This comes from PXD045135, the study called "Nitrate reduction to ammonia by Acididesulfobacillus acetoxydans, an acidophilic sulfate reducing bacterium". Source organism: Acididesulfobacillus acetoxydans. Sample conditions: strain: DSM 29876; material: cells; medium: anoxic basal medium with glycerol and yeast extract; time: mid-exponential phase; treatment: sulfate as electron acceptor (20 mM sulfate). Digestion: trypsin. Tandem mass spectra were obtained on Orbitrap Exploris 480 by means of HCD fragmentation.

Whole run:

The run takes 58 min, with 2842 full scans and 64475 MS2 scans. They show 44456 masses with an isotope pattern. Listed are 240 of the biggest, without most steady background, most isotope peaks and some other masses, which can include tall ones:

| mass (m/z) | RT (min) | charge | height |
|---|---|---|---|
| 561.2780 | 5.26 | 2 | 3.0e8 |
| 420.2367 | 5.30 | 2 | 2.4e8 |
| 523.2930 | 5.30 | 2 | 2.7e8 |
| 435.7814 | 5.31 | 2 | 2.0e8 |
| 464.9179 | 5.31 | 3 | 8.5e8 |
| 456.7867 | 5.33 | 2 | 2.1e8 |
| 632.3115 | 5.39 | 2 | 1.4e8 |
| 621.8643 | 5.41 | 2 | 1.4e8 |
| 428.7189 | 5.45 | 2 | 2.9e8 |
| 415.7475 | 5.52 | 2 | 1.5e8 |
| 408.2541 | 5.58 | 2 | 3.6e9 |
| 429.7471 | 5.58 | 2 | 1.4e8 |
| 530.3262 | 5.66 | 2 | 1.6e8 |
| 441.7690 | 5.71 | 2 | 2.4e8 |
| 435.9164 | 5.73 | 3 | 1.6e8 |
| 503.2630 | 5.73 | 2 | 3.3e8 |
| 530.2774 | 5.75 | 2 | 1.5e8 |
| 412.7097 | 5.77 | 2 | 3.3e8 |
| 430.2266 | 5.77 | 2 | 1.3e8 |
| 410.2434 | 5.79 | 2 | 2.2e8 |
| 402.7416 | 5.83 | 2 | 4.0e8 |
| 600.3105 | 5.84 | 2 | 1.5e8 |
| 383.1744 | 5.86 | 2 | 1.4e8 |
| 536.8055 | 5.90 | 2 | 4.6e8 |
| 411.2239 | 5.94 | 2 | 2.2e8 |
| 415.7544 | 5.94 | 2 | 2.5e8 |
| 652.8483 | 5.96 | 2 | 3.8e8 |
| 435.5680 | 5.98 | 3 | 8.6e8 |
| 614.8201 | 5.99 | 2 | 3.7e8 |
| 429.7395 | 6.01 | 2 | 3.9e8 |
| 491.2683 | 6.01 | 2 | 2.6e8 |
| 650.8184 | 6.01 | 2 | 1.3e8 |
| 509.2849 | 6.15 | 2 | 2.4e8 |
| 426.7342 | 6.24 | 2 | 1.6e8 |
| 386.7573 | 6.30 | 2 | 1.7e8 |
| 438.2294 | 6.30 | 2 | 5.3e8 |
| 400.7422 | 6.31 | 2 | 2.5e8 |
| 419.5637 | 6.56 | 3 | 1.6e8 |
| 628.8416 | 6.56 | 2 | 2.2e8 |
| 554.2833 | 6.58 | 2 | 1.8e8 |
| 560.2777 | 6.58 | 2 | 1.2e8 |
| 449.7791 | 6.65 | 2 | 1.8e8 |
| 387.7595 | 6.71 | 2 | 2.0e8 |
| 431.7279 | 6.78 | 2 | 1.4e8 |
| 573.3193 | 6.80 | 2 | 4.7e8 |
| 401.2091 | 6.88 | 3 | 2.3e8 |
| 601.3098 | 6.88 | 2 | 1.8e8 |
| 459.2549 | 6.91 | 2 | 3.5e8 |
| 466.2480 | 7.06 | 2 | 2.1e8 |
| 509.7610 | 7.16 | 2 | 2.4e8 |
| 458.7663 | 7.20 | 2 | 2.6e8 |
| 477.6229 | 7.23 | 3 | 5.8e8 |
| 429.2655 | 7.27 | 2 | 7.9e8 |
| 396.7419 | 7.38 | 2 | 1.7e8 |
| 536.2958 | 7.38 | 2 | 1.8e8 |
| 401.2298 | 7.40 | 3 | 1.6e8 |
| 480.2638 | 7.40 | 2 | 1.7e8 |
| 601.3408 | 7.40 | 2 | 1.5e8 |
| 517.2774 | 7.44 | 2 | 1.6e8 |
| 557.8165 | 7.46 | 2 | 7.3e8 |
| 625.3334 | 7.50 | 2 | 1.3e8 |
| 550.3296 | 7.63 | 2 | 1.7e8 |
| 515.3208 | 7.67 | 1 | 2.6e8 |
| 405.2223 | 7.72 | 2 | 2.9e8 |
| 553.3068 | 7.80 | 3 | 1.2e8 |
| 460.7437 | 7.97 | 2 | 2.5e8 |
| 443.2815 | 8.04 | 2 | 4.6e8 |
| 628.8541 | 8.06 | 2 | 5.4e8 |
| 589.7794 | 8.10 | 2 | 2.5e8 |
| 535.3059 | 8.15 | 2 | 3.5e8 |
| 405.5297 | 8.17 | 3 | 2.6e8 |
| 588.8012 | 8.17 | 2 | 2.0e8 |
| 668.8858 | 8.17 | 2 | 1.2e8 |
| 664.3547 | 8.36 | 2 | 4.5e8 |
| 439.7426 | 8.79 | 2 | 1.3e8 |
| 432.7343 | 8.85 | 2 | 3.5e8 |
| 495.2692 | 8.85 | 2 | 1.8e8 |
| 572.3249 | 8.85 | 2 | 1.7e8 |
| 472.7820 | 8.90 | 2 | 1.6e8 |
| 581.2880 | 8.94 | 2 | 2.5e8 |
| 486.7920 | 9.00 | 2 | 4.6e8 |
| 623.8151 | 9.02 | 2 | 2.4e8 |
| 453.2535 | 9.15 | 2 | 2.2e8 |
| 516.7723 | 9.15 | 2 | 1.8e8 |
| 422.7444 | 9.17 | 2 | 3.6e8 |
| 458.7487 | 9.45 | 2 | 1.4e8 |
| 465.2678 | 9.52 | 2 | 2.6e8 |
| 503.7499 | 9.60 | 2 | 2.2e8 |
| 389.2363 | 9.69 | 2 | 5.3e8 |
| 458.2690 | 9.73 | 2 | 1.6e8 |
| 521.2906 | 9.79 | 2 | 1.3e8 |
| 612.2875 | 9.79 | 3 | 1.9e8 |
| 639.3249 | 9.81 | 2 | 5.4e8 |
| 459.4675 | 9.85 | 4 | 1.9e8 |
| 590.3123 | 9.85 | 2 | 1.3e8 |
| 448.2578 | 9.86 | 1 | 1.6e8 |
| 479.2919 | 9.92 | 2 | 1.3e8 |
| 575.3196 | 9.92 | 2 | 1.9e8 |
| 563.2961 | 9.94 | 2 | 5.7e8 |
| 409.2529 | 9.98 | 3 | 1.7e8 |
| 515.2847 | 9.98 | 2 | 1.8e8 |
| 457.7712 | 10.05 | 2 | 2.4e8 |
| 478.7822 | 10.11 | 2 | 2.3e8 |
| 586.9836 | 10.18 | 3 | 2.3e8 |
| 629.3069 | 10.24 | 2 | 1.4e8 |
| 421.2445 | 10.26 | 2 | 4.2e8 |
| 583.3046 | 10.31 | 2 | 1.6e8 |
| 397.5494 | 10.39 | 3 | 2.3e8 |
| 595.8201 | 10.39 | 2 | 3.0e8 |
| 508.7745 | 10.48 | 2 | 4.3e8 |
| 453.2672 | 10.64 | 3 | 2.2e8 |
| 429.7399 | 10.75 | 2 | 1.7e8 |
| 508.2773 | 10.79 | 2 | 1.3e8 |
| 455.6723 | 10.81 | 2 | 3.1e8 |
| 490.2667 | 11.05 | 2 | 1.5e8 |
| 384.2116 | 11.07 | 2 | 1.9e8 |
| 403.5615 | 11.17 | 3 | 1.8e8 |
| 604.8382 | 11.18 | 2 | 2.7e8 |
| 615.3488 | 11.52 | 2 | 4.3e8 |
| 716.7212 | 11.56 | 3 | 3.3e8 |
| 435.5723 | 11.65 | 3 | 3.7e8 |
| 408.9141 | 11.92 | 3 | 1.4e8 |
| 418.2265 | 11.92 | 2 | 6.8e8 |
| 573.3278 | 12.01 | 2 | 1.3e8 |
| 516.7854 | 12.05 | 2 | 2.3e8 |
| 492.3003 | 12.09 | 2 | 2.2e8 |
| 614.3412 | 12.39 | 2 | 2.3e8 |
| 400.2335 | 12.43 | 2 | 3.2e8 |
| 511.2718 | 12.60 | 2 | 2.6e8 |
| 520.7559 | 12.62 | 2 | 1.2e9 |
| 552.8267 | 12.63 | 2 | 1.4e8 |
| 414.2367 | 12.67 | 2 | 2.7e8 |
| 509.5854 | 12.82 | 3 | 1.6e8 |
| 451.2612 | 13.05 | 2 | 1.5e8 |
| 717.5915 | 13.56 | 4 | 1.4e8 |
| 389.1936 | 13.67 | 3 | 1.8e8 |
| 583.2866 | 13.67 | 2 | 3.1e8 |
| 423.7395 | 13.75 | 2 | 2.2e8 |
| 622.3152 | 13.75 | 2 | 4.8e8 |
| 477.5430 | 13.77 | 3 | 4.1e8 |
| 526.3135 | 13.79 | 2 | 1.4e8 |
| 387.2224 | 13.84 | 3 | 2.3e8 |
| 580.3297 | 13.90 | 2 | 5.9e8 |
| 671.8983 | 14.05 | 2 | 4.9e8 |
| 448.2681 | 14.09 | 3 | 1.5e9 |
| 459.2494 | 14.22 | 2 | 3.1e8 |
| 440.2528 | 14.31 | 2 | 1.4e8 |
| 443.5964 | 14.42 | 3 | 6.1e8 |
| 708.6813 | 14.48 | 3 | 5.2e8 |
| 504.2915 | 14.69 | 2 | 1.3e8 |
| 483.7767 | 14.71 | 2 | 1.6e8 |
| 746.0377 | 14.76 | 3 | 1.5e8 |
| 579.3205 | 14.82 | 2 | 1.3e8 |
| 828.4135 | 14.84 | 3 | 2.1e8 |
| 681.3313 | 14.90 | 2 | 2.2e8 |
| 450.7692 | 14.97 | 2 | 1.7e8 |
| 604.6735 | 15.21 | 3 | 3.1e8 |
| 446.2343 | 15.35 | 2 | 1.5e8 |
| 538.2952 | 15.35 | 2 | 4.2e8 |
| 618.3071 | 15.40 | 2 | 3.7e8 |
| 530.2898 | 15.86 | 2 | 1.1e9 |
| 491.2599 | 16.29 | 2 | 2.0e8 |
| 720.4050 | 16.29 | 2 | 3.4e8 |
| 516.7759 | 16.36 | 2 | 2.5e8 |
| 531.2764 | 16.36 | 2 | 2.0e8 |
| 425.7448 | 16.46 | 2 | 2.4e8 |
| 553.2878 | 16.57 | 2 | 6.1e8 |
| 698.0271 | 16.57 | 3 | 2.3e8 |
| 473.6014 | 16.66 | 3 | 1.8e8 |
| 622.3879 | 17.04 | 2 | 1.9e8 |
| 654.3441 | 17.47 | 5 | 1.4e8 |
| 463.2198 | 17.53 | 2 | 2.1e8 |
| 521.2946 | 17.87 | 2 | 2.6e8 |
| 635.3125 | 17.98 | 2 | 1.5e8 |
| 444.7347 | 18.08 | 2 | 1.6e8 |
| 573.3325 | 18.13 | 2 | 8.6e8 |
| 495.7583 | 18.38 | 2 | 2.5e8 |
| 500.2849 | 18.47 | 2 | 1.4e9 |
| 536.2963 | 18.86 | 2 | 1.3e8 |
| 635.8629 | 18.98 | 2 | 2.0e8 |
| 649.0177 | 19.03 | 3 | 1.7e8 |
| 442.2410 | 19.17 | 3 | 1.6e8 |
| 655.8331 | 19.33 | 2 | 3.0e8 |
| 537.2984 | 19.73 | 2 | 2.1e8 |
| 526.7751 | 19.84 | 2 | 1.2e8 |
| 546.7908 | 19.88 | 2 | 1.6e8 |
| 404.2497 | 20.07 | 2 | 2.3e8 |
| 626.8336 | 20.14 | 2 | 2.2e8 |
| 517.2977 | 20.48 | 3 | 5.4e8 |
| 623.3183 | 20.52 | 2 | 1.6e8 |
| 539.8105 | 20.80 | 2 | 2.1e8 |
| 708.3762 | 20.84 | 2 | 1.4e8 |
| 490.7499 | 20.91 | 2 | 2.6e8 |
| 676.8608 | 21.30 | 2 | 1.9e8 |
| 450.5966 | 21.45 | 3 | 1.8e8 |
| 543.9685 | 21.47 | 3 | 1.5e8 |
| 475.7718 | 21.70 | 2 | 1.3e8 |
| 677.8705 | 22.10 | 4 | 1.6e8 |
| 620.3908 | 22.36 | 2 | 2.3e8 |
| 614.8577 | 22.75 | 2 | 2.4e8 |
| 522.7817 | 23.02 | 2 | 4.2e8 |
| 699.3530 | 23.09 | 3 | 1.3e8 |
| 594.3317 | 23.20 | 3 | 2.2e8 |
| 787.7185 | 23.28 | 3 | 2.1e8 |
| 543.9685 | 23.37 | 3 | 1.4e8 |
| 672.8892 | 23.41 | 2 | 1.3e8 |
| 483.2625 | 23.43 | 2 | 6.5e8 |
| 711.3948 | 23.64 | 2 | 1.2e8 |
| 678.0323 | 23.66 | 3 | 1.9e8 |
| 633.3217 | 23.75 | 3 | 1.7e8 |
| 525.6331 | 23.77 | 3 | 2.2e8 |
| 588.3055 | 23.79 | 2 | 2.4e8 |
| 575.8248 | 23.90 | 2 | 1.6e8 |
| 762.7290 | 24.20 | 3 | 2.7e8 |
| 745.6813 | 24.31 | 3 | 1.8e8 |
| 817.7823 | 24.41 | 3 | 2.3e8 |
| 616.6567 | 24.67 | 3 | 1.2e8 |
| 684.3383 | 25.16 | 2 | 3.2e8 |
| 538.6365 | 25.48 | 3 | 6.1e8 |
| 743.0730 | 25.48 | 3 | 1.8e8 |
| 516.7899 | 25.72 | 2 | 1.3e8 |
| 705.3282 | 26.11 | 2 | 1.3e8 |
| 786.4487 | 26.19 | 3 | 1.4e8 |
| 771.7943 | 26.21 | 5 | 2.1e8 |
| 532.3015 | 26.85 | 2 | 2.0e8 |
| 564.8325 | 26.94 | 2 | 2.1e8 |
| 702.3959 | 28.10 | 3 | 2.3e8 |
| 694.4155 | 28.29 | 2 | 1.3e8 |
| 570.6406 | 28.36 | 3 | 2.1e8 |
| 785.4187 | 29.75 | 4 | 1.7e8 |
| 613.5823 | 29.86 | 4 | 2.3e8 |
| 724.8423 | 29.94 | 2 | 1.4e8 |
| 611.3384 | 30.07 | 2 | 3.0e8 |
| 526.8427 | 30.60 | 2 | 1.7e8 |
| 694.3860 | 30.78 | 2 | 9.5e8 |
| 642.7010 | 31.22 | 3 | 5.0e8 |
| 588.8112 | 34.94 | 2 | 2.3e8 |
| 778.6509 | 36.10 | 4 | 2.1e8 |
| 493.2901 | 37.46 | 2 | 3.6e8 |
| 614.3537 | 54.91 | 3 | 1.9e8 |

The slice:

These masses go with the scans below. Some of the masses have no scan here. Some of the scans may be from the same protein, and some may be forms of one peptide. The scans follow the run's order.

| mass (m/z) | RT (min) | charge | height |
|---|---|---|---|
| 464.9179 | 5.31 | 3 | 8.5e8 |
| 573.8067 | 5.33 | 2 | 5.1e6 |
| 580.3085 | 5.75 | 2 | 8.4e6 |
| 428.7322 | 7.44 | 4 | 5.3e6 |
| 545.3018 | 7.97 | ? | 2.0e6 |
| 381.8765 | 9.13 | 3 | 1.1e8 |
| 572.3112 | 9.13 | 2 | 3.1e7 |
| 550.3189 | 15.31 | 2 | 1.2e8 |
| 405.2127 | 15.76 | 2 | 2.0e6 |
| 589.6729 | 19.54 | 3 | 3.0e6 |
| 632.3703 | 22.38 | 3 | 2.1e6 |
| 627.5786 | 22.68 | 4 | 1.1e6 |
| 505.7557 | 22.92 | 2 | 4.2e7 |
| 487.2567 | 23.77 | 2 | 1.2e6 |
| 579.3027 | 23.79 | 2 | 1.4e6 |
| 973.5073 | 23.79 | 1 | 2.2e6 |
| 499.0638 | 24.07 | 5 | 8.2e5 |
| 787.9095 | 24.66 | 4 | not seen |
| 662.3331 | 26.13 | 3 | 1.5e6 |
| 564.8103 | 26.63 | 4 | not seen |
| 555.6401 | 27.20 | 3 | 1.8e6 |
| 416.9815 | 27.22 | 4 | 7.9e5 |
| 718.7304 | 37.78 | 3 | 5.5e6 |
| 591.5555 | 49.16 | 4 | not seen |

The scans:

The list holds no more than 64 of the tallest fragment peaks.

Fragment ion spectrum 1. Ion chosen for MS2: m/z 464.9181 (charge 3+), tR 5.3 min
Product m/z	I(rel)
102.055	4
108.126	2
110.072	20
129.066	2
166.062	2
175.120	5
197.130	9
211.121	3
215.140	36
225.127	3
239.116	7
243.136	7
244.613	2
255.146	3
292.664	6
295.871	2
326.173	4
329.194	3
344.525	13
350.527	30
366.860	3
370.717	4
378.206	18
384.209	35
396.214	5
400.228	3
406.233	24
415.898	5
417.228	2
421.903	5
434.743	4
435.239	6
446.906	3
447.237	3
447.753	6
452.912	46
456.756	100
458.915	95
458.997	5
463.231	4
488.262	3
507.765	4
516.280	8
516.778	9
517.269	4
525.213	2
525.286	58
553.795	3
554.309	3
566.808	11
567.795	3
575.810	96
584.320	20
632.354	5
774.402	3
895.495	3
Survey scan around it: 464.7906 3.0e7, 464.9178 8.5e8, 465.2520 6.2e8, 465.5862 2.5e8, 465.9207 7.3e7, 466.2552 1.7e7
Peptide: ELTHTARPSGAPR (confident)
From: Carbon monoxide dehydrogenase (DEACI_1305, A0A8S0WZ83)
Interpreted peaks: 175.120 [y1]; 400.228 [y4]; 584.320 [y6]; 292.664 [y6++]; 370.717 [y7++]; 406.233 [y8++]; 456.756 [y9++]; 525.286 [y10++]; 350.527 [y10+++]; 575.810 [y11++]; 384.209 [y11+++]; 632.354 [y12++]; 421.903 [y12+++]; 243.136 [b2]; 255.146 [y2-NH3]; 447.753 [y9-H2O++]; 516.280 [y10-H2O++]; 516.778 [y10-NH3++]; 566.808 [y11-H2O++]; 225.127 [b2-H2O]; 326.173 [b3-H2O]; 463.231 [b4-H2O]; 396.214 [b7-H2O++]; 488.262 [b9-H2O++]; 102.055 [a1]; 215.140 [a2]; 458.915 [prec-H2O+++]; 129.066 [internal GA]; 211.121 [internal TH-CO]; 239.116 [internal TH]; 329.194 [internal TAR]; 110.072 [immonium H]

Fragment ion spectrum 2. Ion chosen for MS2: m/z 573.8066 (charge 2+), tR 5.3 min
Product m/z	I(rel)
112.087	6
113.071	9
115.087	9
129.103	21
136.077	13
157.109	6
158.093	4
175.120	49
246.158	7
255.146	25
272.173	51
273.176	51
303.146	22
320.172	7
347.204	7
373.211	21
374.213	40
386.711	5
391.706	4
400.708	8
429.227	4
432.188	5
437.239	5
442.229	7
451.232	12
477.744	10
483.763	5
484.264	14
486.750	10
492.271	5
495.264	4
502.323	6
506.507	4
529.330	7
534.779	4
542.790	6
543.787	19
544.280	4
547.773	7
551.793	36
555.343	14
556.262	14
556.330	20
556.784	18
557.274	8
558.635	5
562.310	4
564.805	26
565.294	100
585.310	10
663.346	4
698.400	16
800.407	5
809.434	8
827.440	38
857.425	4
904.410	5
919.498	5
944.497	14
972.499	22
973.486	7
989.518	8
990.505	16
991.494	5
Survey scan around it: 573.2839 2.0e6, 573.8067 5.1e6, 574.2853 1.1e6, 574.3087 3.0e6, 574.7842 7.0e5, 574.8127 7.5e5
Peptide: YRELTHTAR (confident)
From: Carbon monoxide dehydrogenase (DEACI_1305, A0A8S0WZ83)
Interpreted peaks: 175.120 [y1]; 246.158 [y2]; 347.204 [y3]; 484.264 [y4]; 585.310 [y5]; 698.400 [y6]; 827.440 [y7]; 492.271 [y8++]; 320.172 [b2]; 663.346 [b5]; 800.407 [b6]; 400.708 [b6++]; 451.232 [b7++]; 972.499 [b8]; 486.750 [b8++]; 157.109 [y1-H2O]; 158.093 [y1-NH3]; 809.434 [y7-H2O]; 483.763 [y8-NH3++]; 303.146 [b2-NH3]; 432.188 [b3-NH3]; 544.280 [b4-H2O]; 391.706 [b6-H2O++]; 442.229 [b7-H2O++]; 477.744 [b8-H2O++]; 944.497 [a8]; 564.805 [prec-H2O++]; 565.294 [prec-NH3++]; 112.087 [immonium R-NH3]; 136.077 [immonium Y]

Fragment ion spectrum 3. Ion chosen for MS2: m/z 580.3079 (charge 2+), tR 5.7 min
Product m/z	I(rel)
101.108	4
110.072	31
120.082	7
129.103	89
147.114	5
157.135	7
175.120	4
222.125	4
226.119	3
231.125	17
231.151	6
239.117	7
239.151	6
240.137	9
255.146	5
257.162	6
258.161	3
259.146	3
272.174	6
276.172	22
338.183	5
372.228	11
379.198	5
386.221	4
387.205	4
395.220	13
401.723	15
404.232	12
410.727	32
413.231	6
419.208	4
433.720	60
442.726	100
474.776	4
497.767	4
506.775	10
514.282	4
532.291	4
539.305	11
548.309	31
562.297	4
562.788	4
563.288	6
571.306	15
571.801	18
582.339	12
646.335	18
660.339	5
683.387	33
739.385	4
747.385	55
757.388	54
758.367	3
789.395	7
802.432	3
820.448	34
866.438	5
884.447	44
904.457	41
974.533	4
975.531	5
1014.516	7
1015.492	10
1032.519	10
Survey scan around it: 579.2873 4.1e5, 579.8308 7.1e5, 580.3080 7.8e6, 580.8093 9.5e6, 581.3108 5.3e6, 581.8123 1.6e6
Peptide: FKHTNIM[Oxidation]PR (confident)
From: Carbon monoxide dehydrogenase (DEACI_1305, A0A8S0WZ83)
Interpreted peaks: 175.120 [y1]; 272.174 [y2]; 419.208 [y3]; 532.291 [y4]; 646.335 [y5]; 747.385 [y6]; 884.447 [y7]; 442.726 [y7++]; 506.775 [y8++]; 276.172 [b2]; 413.231 [b3]; 514.282 [b4]; 255.146 [y2-NH3]; 582.339 [y5-CH4SO]; 683.387 [y6-CH4SO]; 820.448 [y7-CH4SO]; 866.438 [y7-H2O]; 410.727 [y7-CH4SO++]; 433.720 [y7-H2O++]; 474.776 [y8-CH4SO++]; 497.767 [y8-H2O++]; 258.161 [b2-H2O]; 259.146 [b2-NH3]; 395.220 [b3-H2O]; 548.309 [prec-CH4SO++]; 571.306 [prec-H2O++]; 571.801 [prec-NH3++]; 239.117 [internal HT]; 101.108 [immonium K]; 110.072 [immonium H]; 120.082 [immonium F]
Probable second peptide in the scan: KQFPSGGSPQK, charge 2, m/z 580.81; its peaks: 147.114 [y1]; 257.162 [b2]; 372.228 [y3]; 404.232 [b3]; 660.339 [y7]; 757.388 [y8]; 789.395 [b8]; 904.457 [y9]; 1032.519 [y10]

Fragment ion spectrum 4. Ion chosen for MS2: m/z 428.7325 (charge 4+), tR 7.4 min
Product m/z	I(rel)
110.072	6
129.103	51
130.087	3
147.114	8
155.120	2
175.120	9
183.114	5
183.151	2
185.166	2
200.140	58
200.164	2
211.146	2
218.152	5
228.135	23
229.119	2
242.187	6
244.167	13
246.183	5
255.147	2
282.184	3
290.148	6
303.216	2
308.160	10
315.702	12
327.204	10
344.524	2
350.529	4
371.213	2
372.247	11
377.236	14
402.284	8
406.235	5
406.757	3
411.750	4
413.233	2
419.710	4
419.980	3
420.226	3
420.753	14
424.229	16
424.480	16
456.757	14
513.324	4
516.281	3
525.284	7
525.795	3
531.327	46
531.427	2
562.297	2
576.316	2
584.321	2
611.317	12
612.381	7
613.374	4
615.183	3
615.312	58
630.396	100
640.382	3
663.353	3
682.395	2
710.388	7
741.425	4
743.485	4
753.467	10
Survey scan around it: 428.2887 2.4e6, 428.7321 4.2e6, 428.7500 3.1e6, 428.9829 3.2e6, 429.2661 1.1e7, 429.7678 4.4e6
Relative to scan 1, this peptide measures about 319.17 Da heavier. Shared peaks include scan 1's y1, y6, y8++, y9++, y10++ and y10+++. Moved by the same mass: that scan's b2 to 562.297 (b4 here).
Peptide: YRELTHTARPSGAPR (probable)
From: Carbon monoxide dehydrogenase (DEACI_1305, A0A8S0WZ83)
Interpreted peaks: 175.120 [y1]; 584.321 [y6]; 406.235 [y8++]; 456.757 [y9++]; 525.284 [y10++]; 350.529 [y10+++]; 562.297 [b4]; 663.353 [b5]; 255.147 [y2-NH3]; 516.281 [y10-H2O++]; 424.229 [prec-H2O++++]; 424.480 [prec-NH3++++]; 110.072 [immonium H]

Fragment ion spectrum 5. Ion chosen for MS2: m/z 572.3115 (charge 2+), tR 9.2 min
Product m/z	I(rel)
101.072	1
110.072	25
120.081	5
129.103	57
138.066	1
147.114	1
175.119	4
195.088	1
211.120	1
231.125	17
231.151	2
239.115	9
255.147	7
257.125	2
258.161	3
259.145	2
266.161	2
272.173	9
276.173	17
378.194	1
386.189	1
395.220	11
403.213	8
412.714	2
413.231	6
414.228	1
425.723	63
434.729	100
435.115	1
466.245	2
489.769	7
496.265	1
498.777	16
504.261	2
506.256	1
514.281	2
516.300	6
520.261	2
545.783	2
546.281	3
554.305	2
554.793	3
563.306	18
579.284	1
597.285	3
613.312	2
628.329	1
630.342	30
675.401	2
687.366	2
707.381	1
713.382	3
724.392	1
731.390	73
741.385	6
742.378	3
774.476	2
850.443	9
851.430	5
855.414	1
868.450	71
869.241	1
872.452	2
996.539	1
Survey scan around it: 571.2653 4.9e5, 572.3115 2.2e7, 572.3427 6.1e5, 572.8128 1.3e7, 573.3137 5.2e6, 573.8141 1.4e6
Relative to scan 3, the neutral mass is about 15.99 Da lighter. The peaks in common include that scan's b2, b3, b4, y1 and y2. Moved by the same mass: that scan's y3 to 403.213, y4 to 516.300, y5 to 630.342, y6 to 731.390, y7 to 868.450.
Peptide: FKHTNIMPR (confident)
From: Carbon monoxide dehydrogenase (DEACI_1305, A0A8S0WZ83)
Interpreted peaks: 175.119 [y1]; 272.173 [y2]; 403.213 [y3]; 516.300 [y4]; 630.342 [y5]; 731.390 [y6]; 868.450 [y7]; 434.729 [y7++]; 996.539 [y8]; 498.777 [y8++]; 276.173 [b2]; 413.231 [b3]; 514.281 [b4]; 628.329 [b5]; 872.452 [b7]; 255.147 [y2-NH3]; 386.189 [y3-NH3]; 613.312 [y5-NH3]; 713.382 [y6-H2O]; 850.443 [y7-H2O]; 851.430 [y7-NH3]; 425.723 [y7-H2O++]; 489.769 [y8-H2O++]; 258.161 [b2-H2O]; 259.145 [b2-NH3]; 395.220 [b3-H2O]; 496.265 [b4-H2O]; 855.414 [b7-NH3]; 563.306 [prec-H2O++]; 211.120 [internal HT-CO]; 239.115 [internal HT]; 266.161 [internal KH]; 466.245 [internal HTNI]; 110.072 [immonium H]; 120.081 [immonium F]

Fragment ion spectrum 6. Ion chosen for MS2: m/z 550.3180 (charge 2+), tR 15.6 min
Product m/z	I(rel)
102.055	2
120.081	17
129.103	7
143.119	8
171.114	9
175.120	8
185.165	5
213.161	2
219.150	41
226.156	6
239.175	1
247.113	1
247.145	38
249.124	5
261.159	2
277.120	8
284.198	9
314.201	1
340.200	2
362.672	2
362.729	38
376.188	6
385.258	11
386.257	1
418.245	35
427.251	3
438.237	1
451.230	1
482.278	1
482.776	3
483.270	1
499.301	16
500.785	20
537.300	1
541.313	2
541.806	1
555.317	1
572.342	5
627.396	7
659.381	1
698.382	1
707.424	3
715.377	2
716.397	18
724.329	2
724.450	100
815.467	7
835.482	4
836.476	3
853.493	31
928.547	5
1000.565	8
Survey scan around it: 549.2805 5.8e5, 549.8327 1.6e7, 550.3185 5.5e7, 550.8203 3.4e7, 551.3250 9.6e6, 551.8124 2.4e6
Peptide: VFEPKNPLR (confident)
From: Carbon monoxide dehydrogenase (DEACI_1305, A0A8S0WZ83)
Interpreted peaks: 175.120 [y1]; 385.258 [y3]; 499.301 [y4]; 627.396 [y5]; 314.201 [y5++]; 724.450 [y6]; 362.729 [y6++]; 853.493 [y7]; 427.251 [y7++]; 1000.565 [y8]; 500.785 [y8++]; 247.145 [b2]; 376.188 [b3]; 715.377 [b6]; 482.278 [y4-NH3]; 707.424 [y6-NH3]; 835.482 [y7-H2O]; 418.245 [y7-H2O++]; 219.150 [a2]; 541.313 [prec-H2O++]; 541.806 [prec-NH3++]; 226.156 [internal PK]; 249.124 [internal FE-CO]; 277.120 [internal FE]; 340.200 [internal PKN]; 102.055 [immonium E]; 120.081 [immonium F]

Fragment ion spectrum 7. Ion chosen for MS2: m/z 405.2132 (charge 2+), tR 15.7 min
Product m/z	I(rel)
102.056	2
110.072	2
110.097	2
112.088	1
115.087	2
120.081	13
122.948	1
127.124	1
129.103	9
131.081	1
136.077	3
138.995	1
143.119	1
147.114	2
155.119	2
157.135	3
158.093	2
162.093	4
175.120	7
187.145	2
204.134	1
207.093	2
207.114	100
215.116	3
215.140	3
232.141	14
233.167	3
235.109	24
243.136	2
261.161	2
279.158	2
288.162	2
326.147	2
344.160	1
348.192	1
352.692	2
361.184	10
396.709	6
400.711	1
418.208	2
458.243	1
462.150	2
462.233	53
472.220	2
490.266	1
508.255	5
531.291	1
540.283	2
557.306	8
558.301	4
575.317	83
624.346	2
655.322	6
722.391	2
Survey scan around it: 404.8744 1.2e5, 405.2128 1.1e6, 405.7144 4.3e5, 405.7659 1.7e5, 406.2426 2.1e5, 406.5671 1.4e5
Peptide: SFLTEGR (confident)
From: Carbon monoxide dehydrogenase (DEACI_1305, A0A8S0WZ83)
Interpreted peaks: 175.120 [y1]; 232.141 [y2]; 361.184 [y3]; 462.233 [y4]; 575.317 [y5]; 288.162 [y5++]; 722.391 [y6]; 235.109 [b2]; 348.192 [b3]; 158.093 [y1-NH3]; 215.116 [y2-NH3]; 344.160 [y3-NH3]; 557.306 [y5-H2O]; 279.158 [y5-H2O++]; 352.692 [y6-H2O++]; 207.114 [a2]; 187.145 [internal LT-CO]; 215.140 [internal LT]; 233.167 [internal FL-CO]; 261.161 [internal FL]; 102.056 [immonium E]; 112.088 [immonium R-NH3]; 120.081 [immonium F]

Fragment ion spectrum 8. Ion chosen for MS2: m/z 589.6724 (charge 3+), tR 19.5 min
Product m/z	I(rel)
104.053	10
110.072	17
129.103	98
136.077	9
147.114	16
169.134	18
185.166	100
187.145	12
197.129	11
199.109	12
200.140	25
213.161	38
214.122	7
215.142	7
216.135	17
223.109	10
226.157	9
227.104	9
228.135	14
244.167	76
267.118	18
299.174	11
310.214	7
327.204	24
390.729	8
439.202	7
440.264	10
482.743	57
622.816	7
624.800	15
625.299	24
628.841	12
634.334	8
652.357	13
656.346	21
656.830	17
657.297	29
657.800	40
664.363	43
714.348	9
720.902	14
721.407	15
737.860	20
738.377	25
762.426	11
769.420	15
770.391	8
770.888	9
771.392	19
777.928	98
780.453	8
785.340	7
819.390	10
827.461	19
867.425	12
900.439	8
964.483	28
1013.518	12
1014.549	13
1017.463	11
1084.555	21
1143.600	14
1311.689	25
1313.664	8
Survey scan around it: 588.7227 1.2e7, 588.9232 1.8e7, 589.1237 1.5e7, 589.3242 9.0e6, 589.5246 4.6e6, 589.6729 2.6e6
Peptide: LVNIAIEAYKHRDPK (confident)
From: Carbon monoxide dehydrogenase (DEACI_1305, A0A8S0WZ83)
Interpreted peaks: 147.114 [y1]; 244.167 [y2]; 652.357 [y5]; 780.453 [y6]; 390.729 [y6++]; 1014.549 [y8]; 1143.600 [y9]; 628.841 [y10++]; 664.363 [y11++]; 720.902 [y12++]; 777.928 [y13++]; 827.461 [y14++]; 213.161 [b2]; 327.204 [b3]; 762.426 [b13++]; 129.103 [y1-H2O]; 226.157 [y2-H2O]; 769.420 [y13-NH3++]; 185.166 [a2]; 200.140 [internal NI-CO]; 214.122 [internal VN]; 228.135 [internal NI]; 299.174 [internal NIA]; 110.072 [immonium H]; 136.077 [immonium Y]; 721.407 [y12++ isotope]

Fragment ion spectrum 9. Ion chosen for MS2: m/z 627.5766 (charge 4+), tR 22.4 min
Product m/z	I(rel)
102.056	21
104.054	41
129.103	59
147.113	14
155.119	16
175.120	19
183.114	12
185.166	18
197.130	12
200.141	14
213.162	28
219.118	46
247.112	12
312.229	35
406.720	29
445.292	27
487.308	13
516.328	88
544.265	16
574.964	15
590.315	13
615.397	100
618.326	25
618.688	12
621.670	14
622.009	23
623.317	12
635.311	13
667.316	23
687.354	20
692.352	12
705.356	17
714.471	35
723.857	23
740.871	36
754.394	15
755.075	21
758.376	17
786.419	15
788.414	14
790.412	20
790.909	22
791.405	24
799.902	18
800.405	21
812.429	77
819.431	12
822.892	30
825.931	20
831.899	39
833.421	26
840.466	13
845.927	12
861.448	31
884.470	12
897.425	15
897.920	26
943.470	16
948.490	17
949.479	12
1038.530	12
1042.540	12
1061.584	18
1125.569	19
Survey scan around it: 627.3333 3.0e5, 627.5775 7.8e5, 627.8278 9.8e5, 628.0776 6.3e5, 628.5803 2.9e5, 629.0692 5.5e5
Peptide: M[Oxidation]VNIAM[Oxidation]HGHNPVLSEMVVAAARK (probable)
From: Carbon monoxide dehydrogenase (DEACI_1305, A0A8S0WZ83)
Interpreted peaks: 147.113 [y1]; 445.292 [y4]; 516.328 [y5]; 615.397 [y6]; 714.471 [y7]; 1061.584 [y10]; 754.394 [y21+++]; 247.112 [b2]; 667.316 [b12++]; 723.857 [b13++]; 831.899 [b15++]; 897.425 [b16++]; 129.103 [y1-H2O]; 183.114 [b2-CH4SO]; 758.376 [b14-H2O++]; 822.892 [b15-H2O++]; 219.118 [a2]; 623.317 [prec-NH3++++]; 102.056 [immonium E]; 104.054 [immonium M]; 897.920 [b16++ isotope]
Probable second peptide in the scan: VLVMPGPDTAVR, charge 2, m/z 627.85; its peaks: 175.120 [y1]; 213.162 [b2]; 312.229 [b3]; 812.429 [y8]; 943.470 [y9]; 1042.540 [y10]

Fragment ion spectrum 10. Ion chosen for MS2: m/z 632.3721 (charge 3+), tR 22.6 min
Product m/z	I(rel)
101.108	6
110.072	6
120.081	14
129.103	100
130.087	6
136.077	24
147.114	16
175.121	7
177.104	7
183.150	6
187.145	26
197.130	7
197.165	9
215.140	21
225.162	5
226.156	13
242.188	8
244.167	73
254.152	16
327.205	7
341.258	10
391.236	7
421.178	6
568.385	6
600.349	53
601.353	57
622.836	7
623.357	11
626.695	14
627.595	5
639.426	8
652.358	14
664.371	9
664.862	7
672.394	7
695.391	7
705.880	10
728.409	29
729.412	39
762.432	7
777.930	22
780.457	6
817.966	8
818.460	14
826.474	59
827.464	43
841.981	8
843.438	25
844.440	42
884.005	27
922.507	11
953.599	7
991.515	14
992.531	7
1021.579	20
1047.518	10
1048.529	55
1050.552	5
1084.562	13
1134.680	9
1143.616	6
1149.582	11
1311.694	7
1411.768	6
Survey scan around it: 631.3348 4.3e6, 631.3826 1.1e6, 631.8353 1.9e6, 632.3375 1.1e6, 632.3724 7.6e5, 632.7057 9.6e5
Against scan 8, this peptide measures about 128.10 Da heavier. Recurring here: that scan's y1, y2, y5, y6, y11++, y13++ and y14++. Moved by the same mass, divided by the ion's charge: that scan's b2 to 341.258 (b3 here), b13++ to 826.474 (b14++ here).
Peptide: KLVNIAIEAYKHRDPK (confident)
From: Carbon monoxide dehydrogenase (DEACI_1305, A0A8S0WZ83)
Interpreted peaks: 147.114 [y1]; 244.167 [y2]; 652.358 [y5]; 780.457 [y6]; 664.371 [y11++]; 777.930 [y13++]; 827.464 [y14++]; 884.005 [y15++]; 242.188 [b2]; 341.258 [b3]; 568.385 [b5]; 639.426 [b6]; 826.474 [b14++]; 129.103 [y1-H2O]; 130.087 [y1-NH3]; 226.156 [y2-H2O]; 818.460 [y14-H2O++]; 225.162 [b2-NH3]; 817.966 [b14-NH3++]; 101.108 [a1]; 626.695 [prec-NH3+++]; 327.205 [internal LVN]; 110.072 [immonium H]; 136.077 [immonium Y]

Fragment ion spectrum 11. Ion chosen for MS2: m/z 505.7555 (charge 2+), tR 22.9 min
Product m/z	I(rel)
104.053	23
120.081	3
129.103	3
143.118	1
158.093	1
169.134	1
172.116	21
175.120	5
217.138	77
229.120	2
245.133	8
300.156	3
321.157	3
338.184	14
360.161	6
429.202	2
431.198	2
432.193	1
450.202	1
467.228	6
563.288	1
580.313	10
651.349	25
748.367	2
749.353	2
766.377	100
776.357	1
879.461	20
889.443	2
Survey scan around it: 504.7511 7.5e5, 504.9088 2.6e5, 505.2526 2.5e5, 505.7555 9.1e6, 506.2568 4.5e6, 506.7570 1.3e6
Peptide: MIDALEYR (confident)
From: Carbon monoxide dehydrogenase (DEACI_1305, A0A8S0WZ83)
Interpreted peaks: 175.120 [y1]; 338.184 [y2]; 467.228 [y3]; 580.313 [y4]; 651.349 [y5]; 766.377 [y6]; 879.461 [y7]; 245.133 [b2]; 360.161 [b3]; 431.198 [b4]; 158.093 [y1-NH3]; 321.157 [y2-NH3]; 450.202 [y3-NH3]; 563.288 [y4-NH3]; 748.367 [y6-H2O]; 749.353 [y6-NH3]; 217.138 [a2]; 229.120 [internal ID]; 300.156 [internal IDA]; 429.202 [internal DALE]; 104.053 [immonium M]

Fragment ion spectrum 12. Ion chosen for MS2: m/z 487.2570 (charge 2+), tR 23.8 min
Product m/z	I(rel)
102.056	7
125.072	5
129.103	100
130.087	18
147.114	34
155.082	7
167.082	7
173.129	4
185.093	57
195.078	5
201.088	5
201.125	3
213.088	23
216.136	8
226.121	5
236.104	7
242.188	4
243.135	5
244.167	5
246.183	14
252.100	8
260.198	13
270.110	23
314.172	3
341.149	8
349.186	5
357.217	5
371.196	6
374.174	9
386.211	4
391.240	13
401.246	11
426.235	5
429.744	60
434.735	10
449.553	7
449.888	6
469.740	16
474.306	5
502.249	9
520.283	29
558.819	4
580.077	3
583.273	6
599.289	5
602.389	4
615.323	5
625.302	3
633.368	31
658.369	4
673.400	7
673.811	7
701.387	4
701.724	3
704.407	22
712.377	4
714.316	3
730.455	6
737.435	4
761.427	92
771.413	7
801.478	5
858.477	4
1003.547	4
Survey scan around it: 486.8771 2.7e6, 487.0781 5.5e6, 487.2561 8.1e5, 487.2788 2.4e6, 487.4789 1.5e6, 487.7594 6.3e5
Peptide: DPGALEMLK (confident)
From: Carbon monoxide dehydrogenase (DEACI_1305, A0A8S0WZ83)
Interpreted peaks: 147.114 [y1]; 260.198 [y2]; 391.240 [y3]; 520.283 [y4]; 633.368 [y5]; 704.407 [y6]; 761.427 [y7]; 858.477 [y8]; 429.744 [y8++]; 213.088 [b2]; 270.110 [b3]; 341.149 [b4]; 583.273 [b6]; 714.316 [b7]; 129.103 [y1-H2O]; 130.087 [y1-NH3]; 242.188 [y2-H2O]; 195.078 [b2-H2O]; 252.100 [b3-H2O]; 185.093 [a2]; 155.082 [internal PG]; 226.121 [internal PGA]; 243.135 [internal LE]; 314.172 [internal ALE]; 371.196 [internal GALE]; 374.174 [internal LEM]; 599.289 [internal PGALEM]; 102.056 [immonium E]

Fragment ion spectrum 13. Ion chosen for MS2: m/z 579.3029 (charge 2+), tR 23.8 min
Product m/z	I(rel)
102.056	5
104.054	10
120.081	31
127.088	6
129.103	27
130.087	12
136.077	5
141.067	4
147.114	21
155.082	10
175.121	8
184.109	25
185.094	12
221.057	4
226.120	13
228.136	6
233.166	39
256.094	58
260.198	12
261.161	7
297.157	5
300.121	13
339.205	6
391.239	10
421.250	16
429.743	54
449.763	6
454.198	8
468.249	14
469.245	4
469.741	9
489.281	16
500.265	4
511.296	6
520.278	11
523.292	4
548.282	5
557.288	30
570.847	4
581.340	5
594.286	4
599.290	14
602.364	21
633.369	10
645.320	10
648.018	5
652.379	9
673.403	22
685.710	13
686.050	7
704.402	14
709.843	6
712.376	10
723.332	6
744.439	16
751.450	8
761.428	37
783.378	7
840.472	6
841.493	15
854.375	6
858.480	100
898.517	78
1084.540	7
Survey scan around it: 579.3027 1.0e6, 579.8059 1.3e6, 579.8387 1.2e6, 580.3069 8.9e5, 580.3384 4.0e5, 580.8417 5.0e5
Against scan 12, the neutral mass is about 184.09 Da heavier. The two peak together, so the shorter may have broken off the longer in the ion source. Shared peaks include scan 12's y2, y3, y4, y5, y6, y7, y8 and y8++. Moved by the same mass: scan 12's b3 to 454.198 (b5 here).
Peptide: TT[Dehydrated]DPGALEMLK (possible) or T[Dehydrated]TDPGALEMLK (unlikely) or TTD[Dehydrated]PGALEMLK (unlikely)
From: Carbon monoxide dehydrogenase (DEACI_1305, A0A8S0WZ83)
Interpreted peaks for the leading candidate: 147.114 [y1]; 260.198 [y2]; 391.239 [y3]; 520.278 [y4]; 633.369 [y5]; 704.402 [y6]; 761.428 [y7]; 858.480 [y8]; 429.743 [y8++]; 185.094 [b2]; 300.121 [b3]; 454.198 [b5]; 129.103 [y1-H2O]; 130.087 [y1-NH3]; 840.472 [y8-H2O]; 226.120 [internal PGA]; 339.205 [internal PGAL]; 468.249 [internal PGALE]; 599.290 [internal PGALEM]; 102.056 [immonium E]; 104.054 [immonium M]

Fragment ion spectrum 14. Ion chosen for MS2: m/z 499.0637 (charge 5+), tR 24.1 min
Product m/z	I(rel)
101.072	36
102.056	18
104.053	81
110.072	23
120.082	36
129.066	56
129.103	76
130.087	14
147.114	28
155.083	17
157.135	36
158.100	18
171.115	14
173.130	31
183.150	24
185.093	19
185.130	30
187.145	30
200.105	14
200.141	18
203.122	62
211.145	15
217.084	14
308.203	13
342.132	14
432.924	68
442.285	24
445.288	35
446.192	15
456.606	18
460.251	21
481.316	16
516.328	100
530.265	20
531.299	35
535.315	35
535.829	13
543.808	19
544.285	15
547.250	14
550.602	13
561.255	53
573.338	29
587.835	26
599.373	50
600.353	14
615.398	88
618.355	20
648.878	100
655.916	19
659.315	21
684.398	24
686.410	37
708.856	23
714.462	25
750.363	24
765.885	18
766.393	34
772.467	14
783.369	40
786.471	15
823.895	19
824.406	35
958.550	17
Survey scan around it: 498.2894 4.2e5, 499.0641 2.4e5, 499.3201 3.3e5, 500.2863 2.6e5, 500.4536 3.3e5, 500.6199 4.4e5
Against scan 9, the neutral mass is about 16.00 Da lighter. Shared peaks include scan 9's y1, y4, y5, y6 and y7. Moved by the same mass, divided by the ion's charge: scan 9's b12++ to 659.315, b15++ to 823.895.
Peptide: MVNIAM[Oxidation]HGHNPVLSEMVVAAARK (possible) or M[Oxidation]VNIAMHGHNPVLSEMVVAAARK (possible)
From: Carbon monoxide dehydrogenase (DEACI_1305, A0A8S0WZ83)
Interpreted peaks for the leading candidate: 147.114 [y1]; 445.288 [y4]; 516.328 [y5]; 615.398 [y6]; 308.203 [y6++]; 714.462 [y7]; 531.299 [y10++]; 587.835 [y11++]; 561.255 [b10++]; 659.315 [b12++]; 823.895 [b15++]; 129.103 [y1-H2O]; 130.087 [y1-NH3]; 750.363 [b14-H2O++]; 203.122 [a2]; 446.192 [internal HGHN]; 102.056 [immonium E]; 104.053 [immonium M]; 110.072 [immonium H]

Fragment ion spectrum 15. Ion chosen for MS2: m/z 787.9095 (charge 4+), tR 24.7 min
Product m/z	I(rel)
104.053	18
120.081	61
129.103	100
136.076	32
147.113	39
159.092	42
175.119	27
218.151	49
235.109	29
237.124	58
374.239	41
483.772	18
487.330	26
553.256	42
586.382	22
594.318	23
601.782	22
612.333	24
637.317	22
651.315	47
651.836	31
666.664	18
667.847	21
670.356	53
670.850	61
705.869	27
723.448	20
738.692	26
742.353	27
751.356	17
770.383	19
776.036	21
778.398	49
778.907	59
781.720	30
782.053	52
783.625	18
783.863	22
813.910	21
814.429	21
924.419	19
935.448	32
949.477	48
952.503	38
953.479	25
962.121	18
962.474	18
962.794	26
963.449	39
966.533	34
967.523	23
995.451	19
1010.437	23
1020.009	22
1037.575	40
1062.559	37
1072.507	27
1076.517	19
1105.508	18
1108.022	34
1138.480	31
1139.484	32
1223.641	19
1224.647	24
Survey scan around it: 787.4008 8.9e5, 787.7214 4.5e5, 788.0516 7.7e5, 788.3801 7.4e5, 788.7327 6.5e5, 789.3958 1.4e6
Peptide: MVNIAMHGHNPVLSEMVVAAARK[Acetyl]MTAEAK (possible)
From: Carbon monoxide dehydrogenase (DEACI_1305, A0A8S0WZ83), if the peptide is right
Interpreted peaks: 147.113 [y1]; 218.151 [y2]; 1105.508 [b10]; 553.256 [b10++]; 601.782 [b11++]; 651.315 [b12++]; 129.103 [y1-H2O]; 104.053 [immonium M]
Probable second peptide in the scan: FSEKNESGMQWADQHVIGVAK, charge 3, m/z 787.72; its peaks: 235.109 [b2]; 374.239 [y4]; 723.448 [y7]; 966.533 [y9]; 1037.575 [y10]; 1138.480 [b10]

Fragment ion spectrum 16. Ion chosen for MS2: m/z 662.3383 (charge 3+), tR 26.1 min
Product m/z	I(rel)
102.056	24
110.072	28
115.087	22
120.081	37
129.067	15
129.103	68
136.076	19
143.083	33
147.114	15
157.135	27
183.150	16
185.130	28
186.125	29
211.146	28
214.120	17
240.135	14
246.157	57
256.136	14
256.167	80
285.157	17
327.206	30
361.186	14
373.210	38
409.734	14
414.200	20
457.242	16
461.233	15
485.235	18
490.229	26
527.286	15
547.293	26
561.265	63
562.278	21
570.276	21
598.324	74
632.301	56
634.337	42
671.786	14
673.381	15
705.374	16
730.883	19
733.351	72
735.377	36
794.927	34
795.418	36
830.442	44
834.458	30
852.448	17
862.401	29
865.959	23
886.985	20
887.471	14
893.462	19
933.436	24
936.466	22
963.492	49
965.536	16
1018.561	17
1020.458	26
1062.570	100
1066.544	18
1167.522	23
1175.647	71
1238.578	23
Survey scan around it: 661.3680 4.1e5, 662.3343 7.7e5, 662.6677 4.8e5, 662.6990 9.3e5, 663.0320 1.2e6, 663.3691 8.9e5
Peptide: IPSAQHLAFSAETAAEDAR (probable)
From: Carbon monoxide dehydrogenase (DEACI_1305, A0A8S0WZ83)
Interpreted peaks: 246.157 [y2]; 361.186 [y3]; 490.229 [y4]; 561.265 [y5]; 632.301 [y6]; 733.351 [y7]; 862.401 [y8]; 933.436 [y9]; 1020.458 [y10]; 1167.522 [y11]; 1238.578 [y12]; 936.466 [y18++]; 211.146 [b2]; 634.337 [b6]; 409.734 [b8++]; 965.536 [b9]; 183.150 [a2]; 102.056 [immonium E]; 110.072 [immonium H]; 120.081 [immonium F]
Probable second peptide in the scan: AALAAGADGLIVEVHPQPEK, charge 3, m/z 662.69; its peaks: 143.083 [b2]; 147.114 [y1]; 256.167 [b3]; 327.206 [b4]; 373.210 [y3]; 598.324 [y5]; 834.458 [y7]; 963.492 [y8]; 1062.570 [y9]; 1175.647 [y10]

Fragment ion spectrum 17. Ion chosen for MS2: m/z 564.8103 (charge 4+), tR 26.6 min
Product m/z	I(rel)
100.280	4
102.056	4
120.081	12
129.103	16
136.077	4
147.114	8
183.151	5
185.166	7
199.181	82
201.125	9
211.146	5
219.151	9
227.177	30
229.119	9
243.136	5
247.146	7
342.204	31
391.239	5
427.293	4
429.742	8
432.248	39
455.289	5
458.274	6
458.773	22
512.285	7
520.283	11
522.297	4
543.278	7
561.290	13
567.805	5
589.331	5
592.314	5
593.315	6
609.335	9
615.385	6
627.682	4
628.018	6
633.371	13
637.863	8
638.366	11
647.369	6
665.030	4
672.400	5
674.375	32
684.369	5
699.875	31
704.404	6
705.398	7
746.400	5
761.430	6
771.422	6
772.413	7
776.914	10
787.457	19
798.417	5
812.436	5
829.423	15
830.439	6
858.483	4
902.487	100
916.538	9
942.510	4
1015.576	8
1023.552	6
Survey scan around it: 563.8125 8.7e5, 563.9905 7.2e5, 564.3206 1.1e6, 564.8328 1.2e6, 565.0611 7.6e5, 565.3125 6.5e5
Against scan 12, the neutral mass is about 1282.71 Da heavier. Recurring here: scan 12's y1, y3, y4, y5, y6, y7, y8 and y8++.
Peptide: VFEPKNPLRTTDPGALEMLK (confident)
From: Carbon monoxide dehydrogenase (DEACI_1305, A0A8S0WZ83)
Interpreted peaks: 147.114 [y1]; 391.239 [y3]; 520.283 [y4]; 633.371 [y5]; 704.404 [y6]; 761.430 [y7]; 858.483 [y8]; 429.742 [y8++]; 771.422 [y14++]; 627.682 [y17+++]; 247.146 [b2]; 812.436 [b7]; 699.875 [b12++]; 776.914 [b14++]; 129.103 [y1-H2O]; 219.151 [a2]; 102.056 [immonium E]; 120.081 [immonium F]; 628.018 [y17+++ isotope]
Probable second peptide in the scan: LIDILEPTSK, charge 2, m/z 564.83; its peaks: 227.177 [b2]; 342.204 [b3]; 432.248 [y4]; 455.289 [b4]; 561.290 [y5]; 674.375 [y6]; 787.457 [y7]; 902.487 [y8]; 1015.576 [y9]

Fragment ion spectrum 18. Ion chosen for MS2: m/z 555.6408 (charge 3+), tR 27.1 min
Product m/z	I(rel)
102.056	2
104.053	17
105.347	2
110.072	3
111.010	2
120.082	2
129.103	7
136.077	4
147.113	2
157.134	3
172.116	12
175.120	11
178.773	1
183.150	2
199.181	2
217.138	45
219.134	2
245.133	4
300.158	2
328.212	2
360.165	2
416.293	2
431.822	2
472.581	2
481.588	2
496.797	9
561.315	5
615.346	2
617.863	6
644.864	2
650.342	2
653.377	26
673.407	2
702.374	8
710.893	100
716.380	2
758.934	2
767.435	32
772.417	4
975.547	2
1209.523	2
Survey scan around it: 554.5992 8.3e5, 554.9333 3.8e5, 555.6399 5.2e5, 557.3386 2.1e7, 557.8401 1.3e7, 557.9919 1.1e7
Against scan 11, this peptide measures about 654.40 Da heavier. Shared peaks include that scan's b2, b3 and y1.
Peptide: MIDALEYRAWKLR (confident)
From: Carbon monoxide dehydrogenase (DEACI_1305, A0A8S0WZ83)
Interpreted peaks: 175.120 [y1]; 496.797 [y7++]; 561.315 [y8++]; 617.863 [y9++]; 653.377 [y10++]; 710.893 [y11++]; 767.435 [y12++]; 245.133 [b2]; 360.165 [b3]; 975.547 [y7-NH3]; 644.864 [y10-NH3++]; 702.374 [y11-NH3++]; 217.138 [a2]; 300.158 [internal IDA]; 102.056 [immonium E]; 104.053 [immonium M]; 136.077 [immonium Y]

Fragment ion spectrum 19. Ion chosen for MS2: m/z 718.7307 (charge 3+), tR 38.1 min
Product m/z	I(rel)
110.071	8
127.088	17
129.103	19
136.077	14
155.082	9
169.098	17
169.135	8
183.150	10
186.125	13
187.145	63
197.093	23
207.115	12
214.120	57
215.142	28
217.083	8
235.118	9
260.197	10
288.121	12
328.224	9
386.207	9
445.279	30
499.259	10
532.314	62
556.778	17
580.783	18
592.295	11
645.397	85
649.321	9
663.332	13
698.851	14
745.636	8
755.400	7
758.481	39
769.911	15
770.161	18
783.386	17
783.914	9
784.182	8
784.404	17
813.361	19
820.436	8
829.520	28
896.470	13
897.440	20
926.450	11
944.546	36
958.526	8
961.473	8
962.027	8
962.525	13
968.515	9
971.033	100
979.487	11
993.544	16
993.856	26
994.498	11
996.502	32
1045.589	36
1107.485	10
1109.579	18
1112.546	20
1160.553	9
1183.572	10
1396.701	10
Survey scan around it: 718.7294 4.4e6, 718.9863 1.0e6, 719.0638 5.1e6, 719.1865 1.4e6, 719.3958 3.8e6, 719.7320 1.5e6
Peptide: VNPDRPMSVLTDAILSGQLK (confident)
From: Carbon monoxide dehydrogenase (DEACI_1305, A0A8S0WZ83)
Interpreted peaks: 260.197 [y2]; 445.279 [y4]; 532.314 [y5]; 645.397 [y6]; 758.481 [y7]; 829.520 [y8]; 944.546 [y9]; 1045.589 [y10]; 971.033 [y18++]; 214.120 [b2]; 996.502 [b9]; 1109.579 [b10]; 663.332 [b12++]; 1396.701 [b13]; 698.851 [b13++]; 755.400 [b14++]; 129.103 [y1-H2O]; 962.027 [y18-H2O++]; 962.525 [y18-NH3++]; 197.093 [b2-NH3]; 186.125 [a2]; 217.083 [internal TD]; 288.121 [internal TDA]; 386.207 [internal LSGQ]
Probable second peptide in the scan: TILMGPPGAGKGTQAAVLVDRFHIPHISTGDMFR, charge 5, m/z 718.98; its peaks: 215.142 [b2]; 328.224 [b3]; 813.361 [y7]; 926.450 [y8]; 1160.553 [y10]

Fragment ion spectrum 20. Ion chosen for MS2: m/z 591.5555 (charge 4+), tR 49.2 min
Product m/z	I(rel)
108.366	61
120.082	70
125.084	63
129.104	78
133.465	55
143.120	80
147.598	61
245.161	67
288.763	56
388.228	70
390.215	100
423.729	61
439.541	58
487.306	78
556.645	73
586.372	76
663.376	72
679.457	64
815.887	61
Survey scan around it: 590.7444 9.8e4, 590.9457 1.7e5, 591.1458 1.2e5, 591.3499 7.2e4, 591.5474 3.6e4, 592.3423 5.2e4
Peptide: MVNIAMHGHNPVLSEM[Oxidation]VVAAAR (unlikely) or M[Oxidation]VNIAMHGHNPVLSEMVVAAAR (unlikely) or MVNIAM[Oxidation]HGHNPVLSEMVVAAAR (unlikely)
From: Carbon monoxide dehydrogenase (DEACI_1305, A0A8S0WZ83), if the peptide is right
Interpreted peaks for the leading candidate: 388.228 [y4]; 487.306 [y5]; 586.372 [y6]; 815.887 [b15++]

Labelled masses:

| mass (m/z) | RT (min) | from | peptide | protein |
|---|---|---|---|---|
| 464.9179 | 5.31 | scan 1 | ELTHTARPSGAPR | Carbon monoxide dehydrogenase (A0A8S0WZ83) |
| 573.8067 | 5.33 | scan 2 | YRELTHTAR | Carbon monoxide dehydrogenase (A0A8S0WZ83) |
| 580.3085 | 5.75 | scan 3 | FKHTNIM[Oxidation]PR | Carbon monoxide dehydrogenase (A0A8S0WZ83) |
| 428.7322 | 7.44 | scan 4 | YRELTHTARPSGAPR | Carbon monoxide dehydrogenase (A0A8S0WZ83) |
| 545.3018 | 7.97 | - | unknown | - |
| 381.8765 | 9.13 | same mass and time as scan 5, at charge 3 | FKHTNIMPR | Carbon monoxide dehydrogenase (A0A8S0WZ83) |
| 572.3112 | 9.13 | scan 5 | FKHTNIMPR | Carbon monoxide dehydrogenase (A0A8S0WZ83) |
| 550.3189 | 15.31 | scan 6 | VFEPKNPLR | Carbon monoxide dehydrogenase (A0A8S0WZ83) |
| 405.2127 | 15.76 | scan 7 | SFLTEGR | Carbon monoxide dehydrogenase (A0A8S0WZ83) |
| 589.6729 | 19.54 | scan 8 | LVNIAIEAYKHRDPK | Carbon monoxide dehydrogenase (A0A8S0WZ83) |
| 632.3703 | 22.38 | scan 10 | KLVNIAIEAYKHRDPK | Carbon monoxide dehydrogenase (A0A8S0WZ83) |
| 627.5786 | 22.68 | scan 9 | M[Oxidation]VNIAM[Oxidation]HGHNPVLSEMVVAAARK | Carbon monoxide dehydrogenase (A0A8S0WZ83) |
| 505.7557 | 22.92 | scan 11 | MIDALEYR | Carbon monoxide dehydrogenase (A0A8S0WZ83) |
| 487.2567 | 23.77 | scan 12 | DPGALEMLK | Carbon monoxide dehydrogenase (A0A8S0WZ83) |
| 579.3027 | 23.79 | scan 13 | TT[Dehydrated]DPGALEMLK (site uncertain) | Carbon monoxide dehydrogenase (A0A8S0WZ83) |
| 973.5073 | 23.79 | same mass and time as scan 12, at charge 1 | DPGALEMLK | Carbon monoxide dehydrogenase (A0A8S0WZ83) |
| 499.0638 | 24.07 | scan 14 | MVNIAM[Oxidation]HGHNPVLSEMVVAAARK (site uncertain) | Carbon monoxide dehydrogenase (A0A8S0WZ83) |
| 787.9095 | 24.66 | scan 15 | MVNIAMHGHNPVLSEMVVAAARK[Acetyl]MTAEAK (uncertain) | Carbon monoxide dehydrogenase (A0A8S0WZ83), if the peptide is right |
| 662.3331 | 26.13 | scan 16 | IPSAQHLAFSAETAAEDAR | Carbon monoxide dehydrogenase (A0A8S0WZ83) |
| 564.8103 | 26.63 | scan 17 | VFEPKNPLRTTDPGALEMLK | Carbon monoxide dehydrogenase (A0A8S0WZ83) |
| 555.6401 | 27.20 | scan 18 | MIDALEYRAWKLR | Carbon monoxide dehydrogenase (A0A8S0WZ83) |
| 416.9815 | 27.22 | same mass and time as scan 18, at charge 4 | MIDALEYRAWKLR | Carbon monoxide dehydrogenase (A0A8S0WZ83) |
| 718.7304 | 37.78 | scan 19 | VNPDRPMSVLTDAILSGQLK | Carbon monoxide dehydrogenase (A0A8S0WZ83) |
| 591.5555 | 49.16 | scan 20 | MVNIAMHGHNPVLSEM[Oxidation]VVAAAR (only a guess) | Carbon monoxide dehydrogenase (A0A8S0WZ83), if the peptide is right |

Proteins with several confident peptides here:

- Scans 1, 2, 3, 4, 5, 6, 7, 8, 9, 10, 11, 12, 13, 14, 16, 17, 18 and 19: 16 peptides of Carbon monoxide dehydrogenase (DEACI_1305, A0A8S0WZ83). These scans cover residues 4-38, 187-193, 197-205, 274-296, 379-413, 440-459 and 643-655 of its 672 residues. Scans 15 and 20 may belong here too.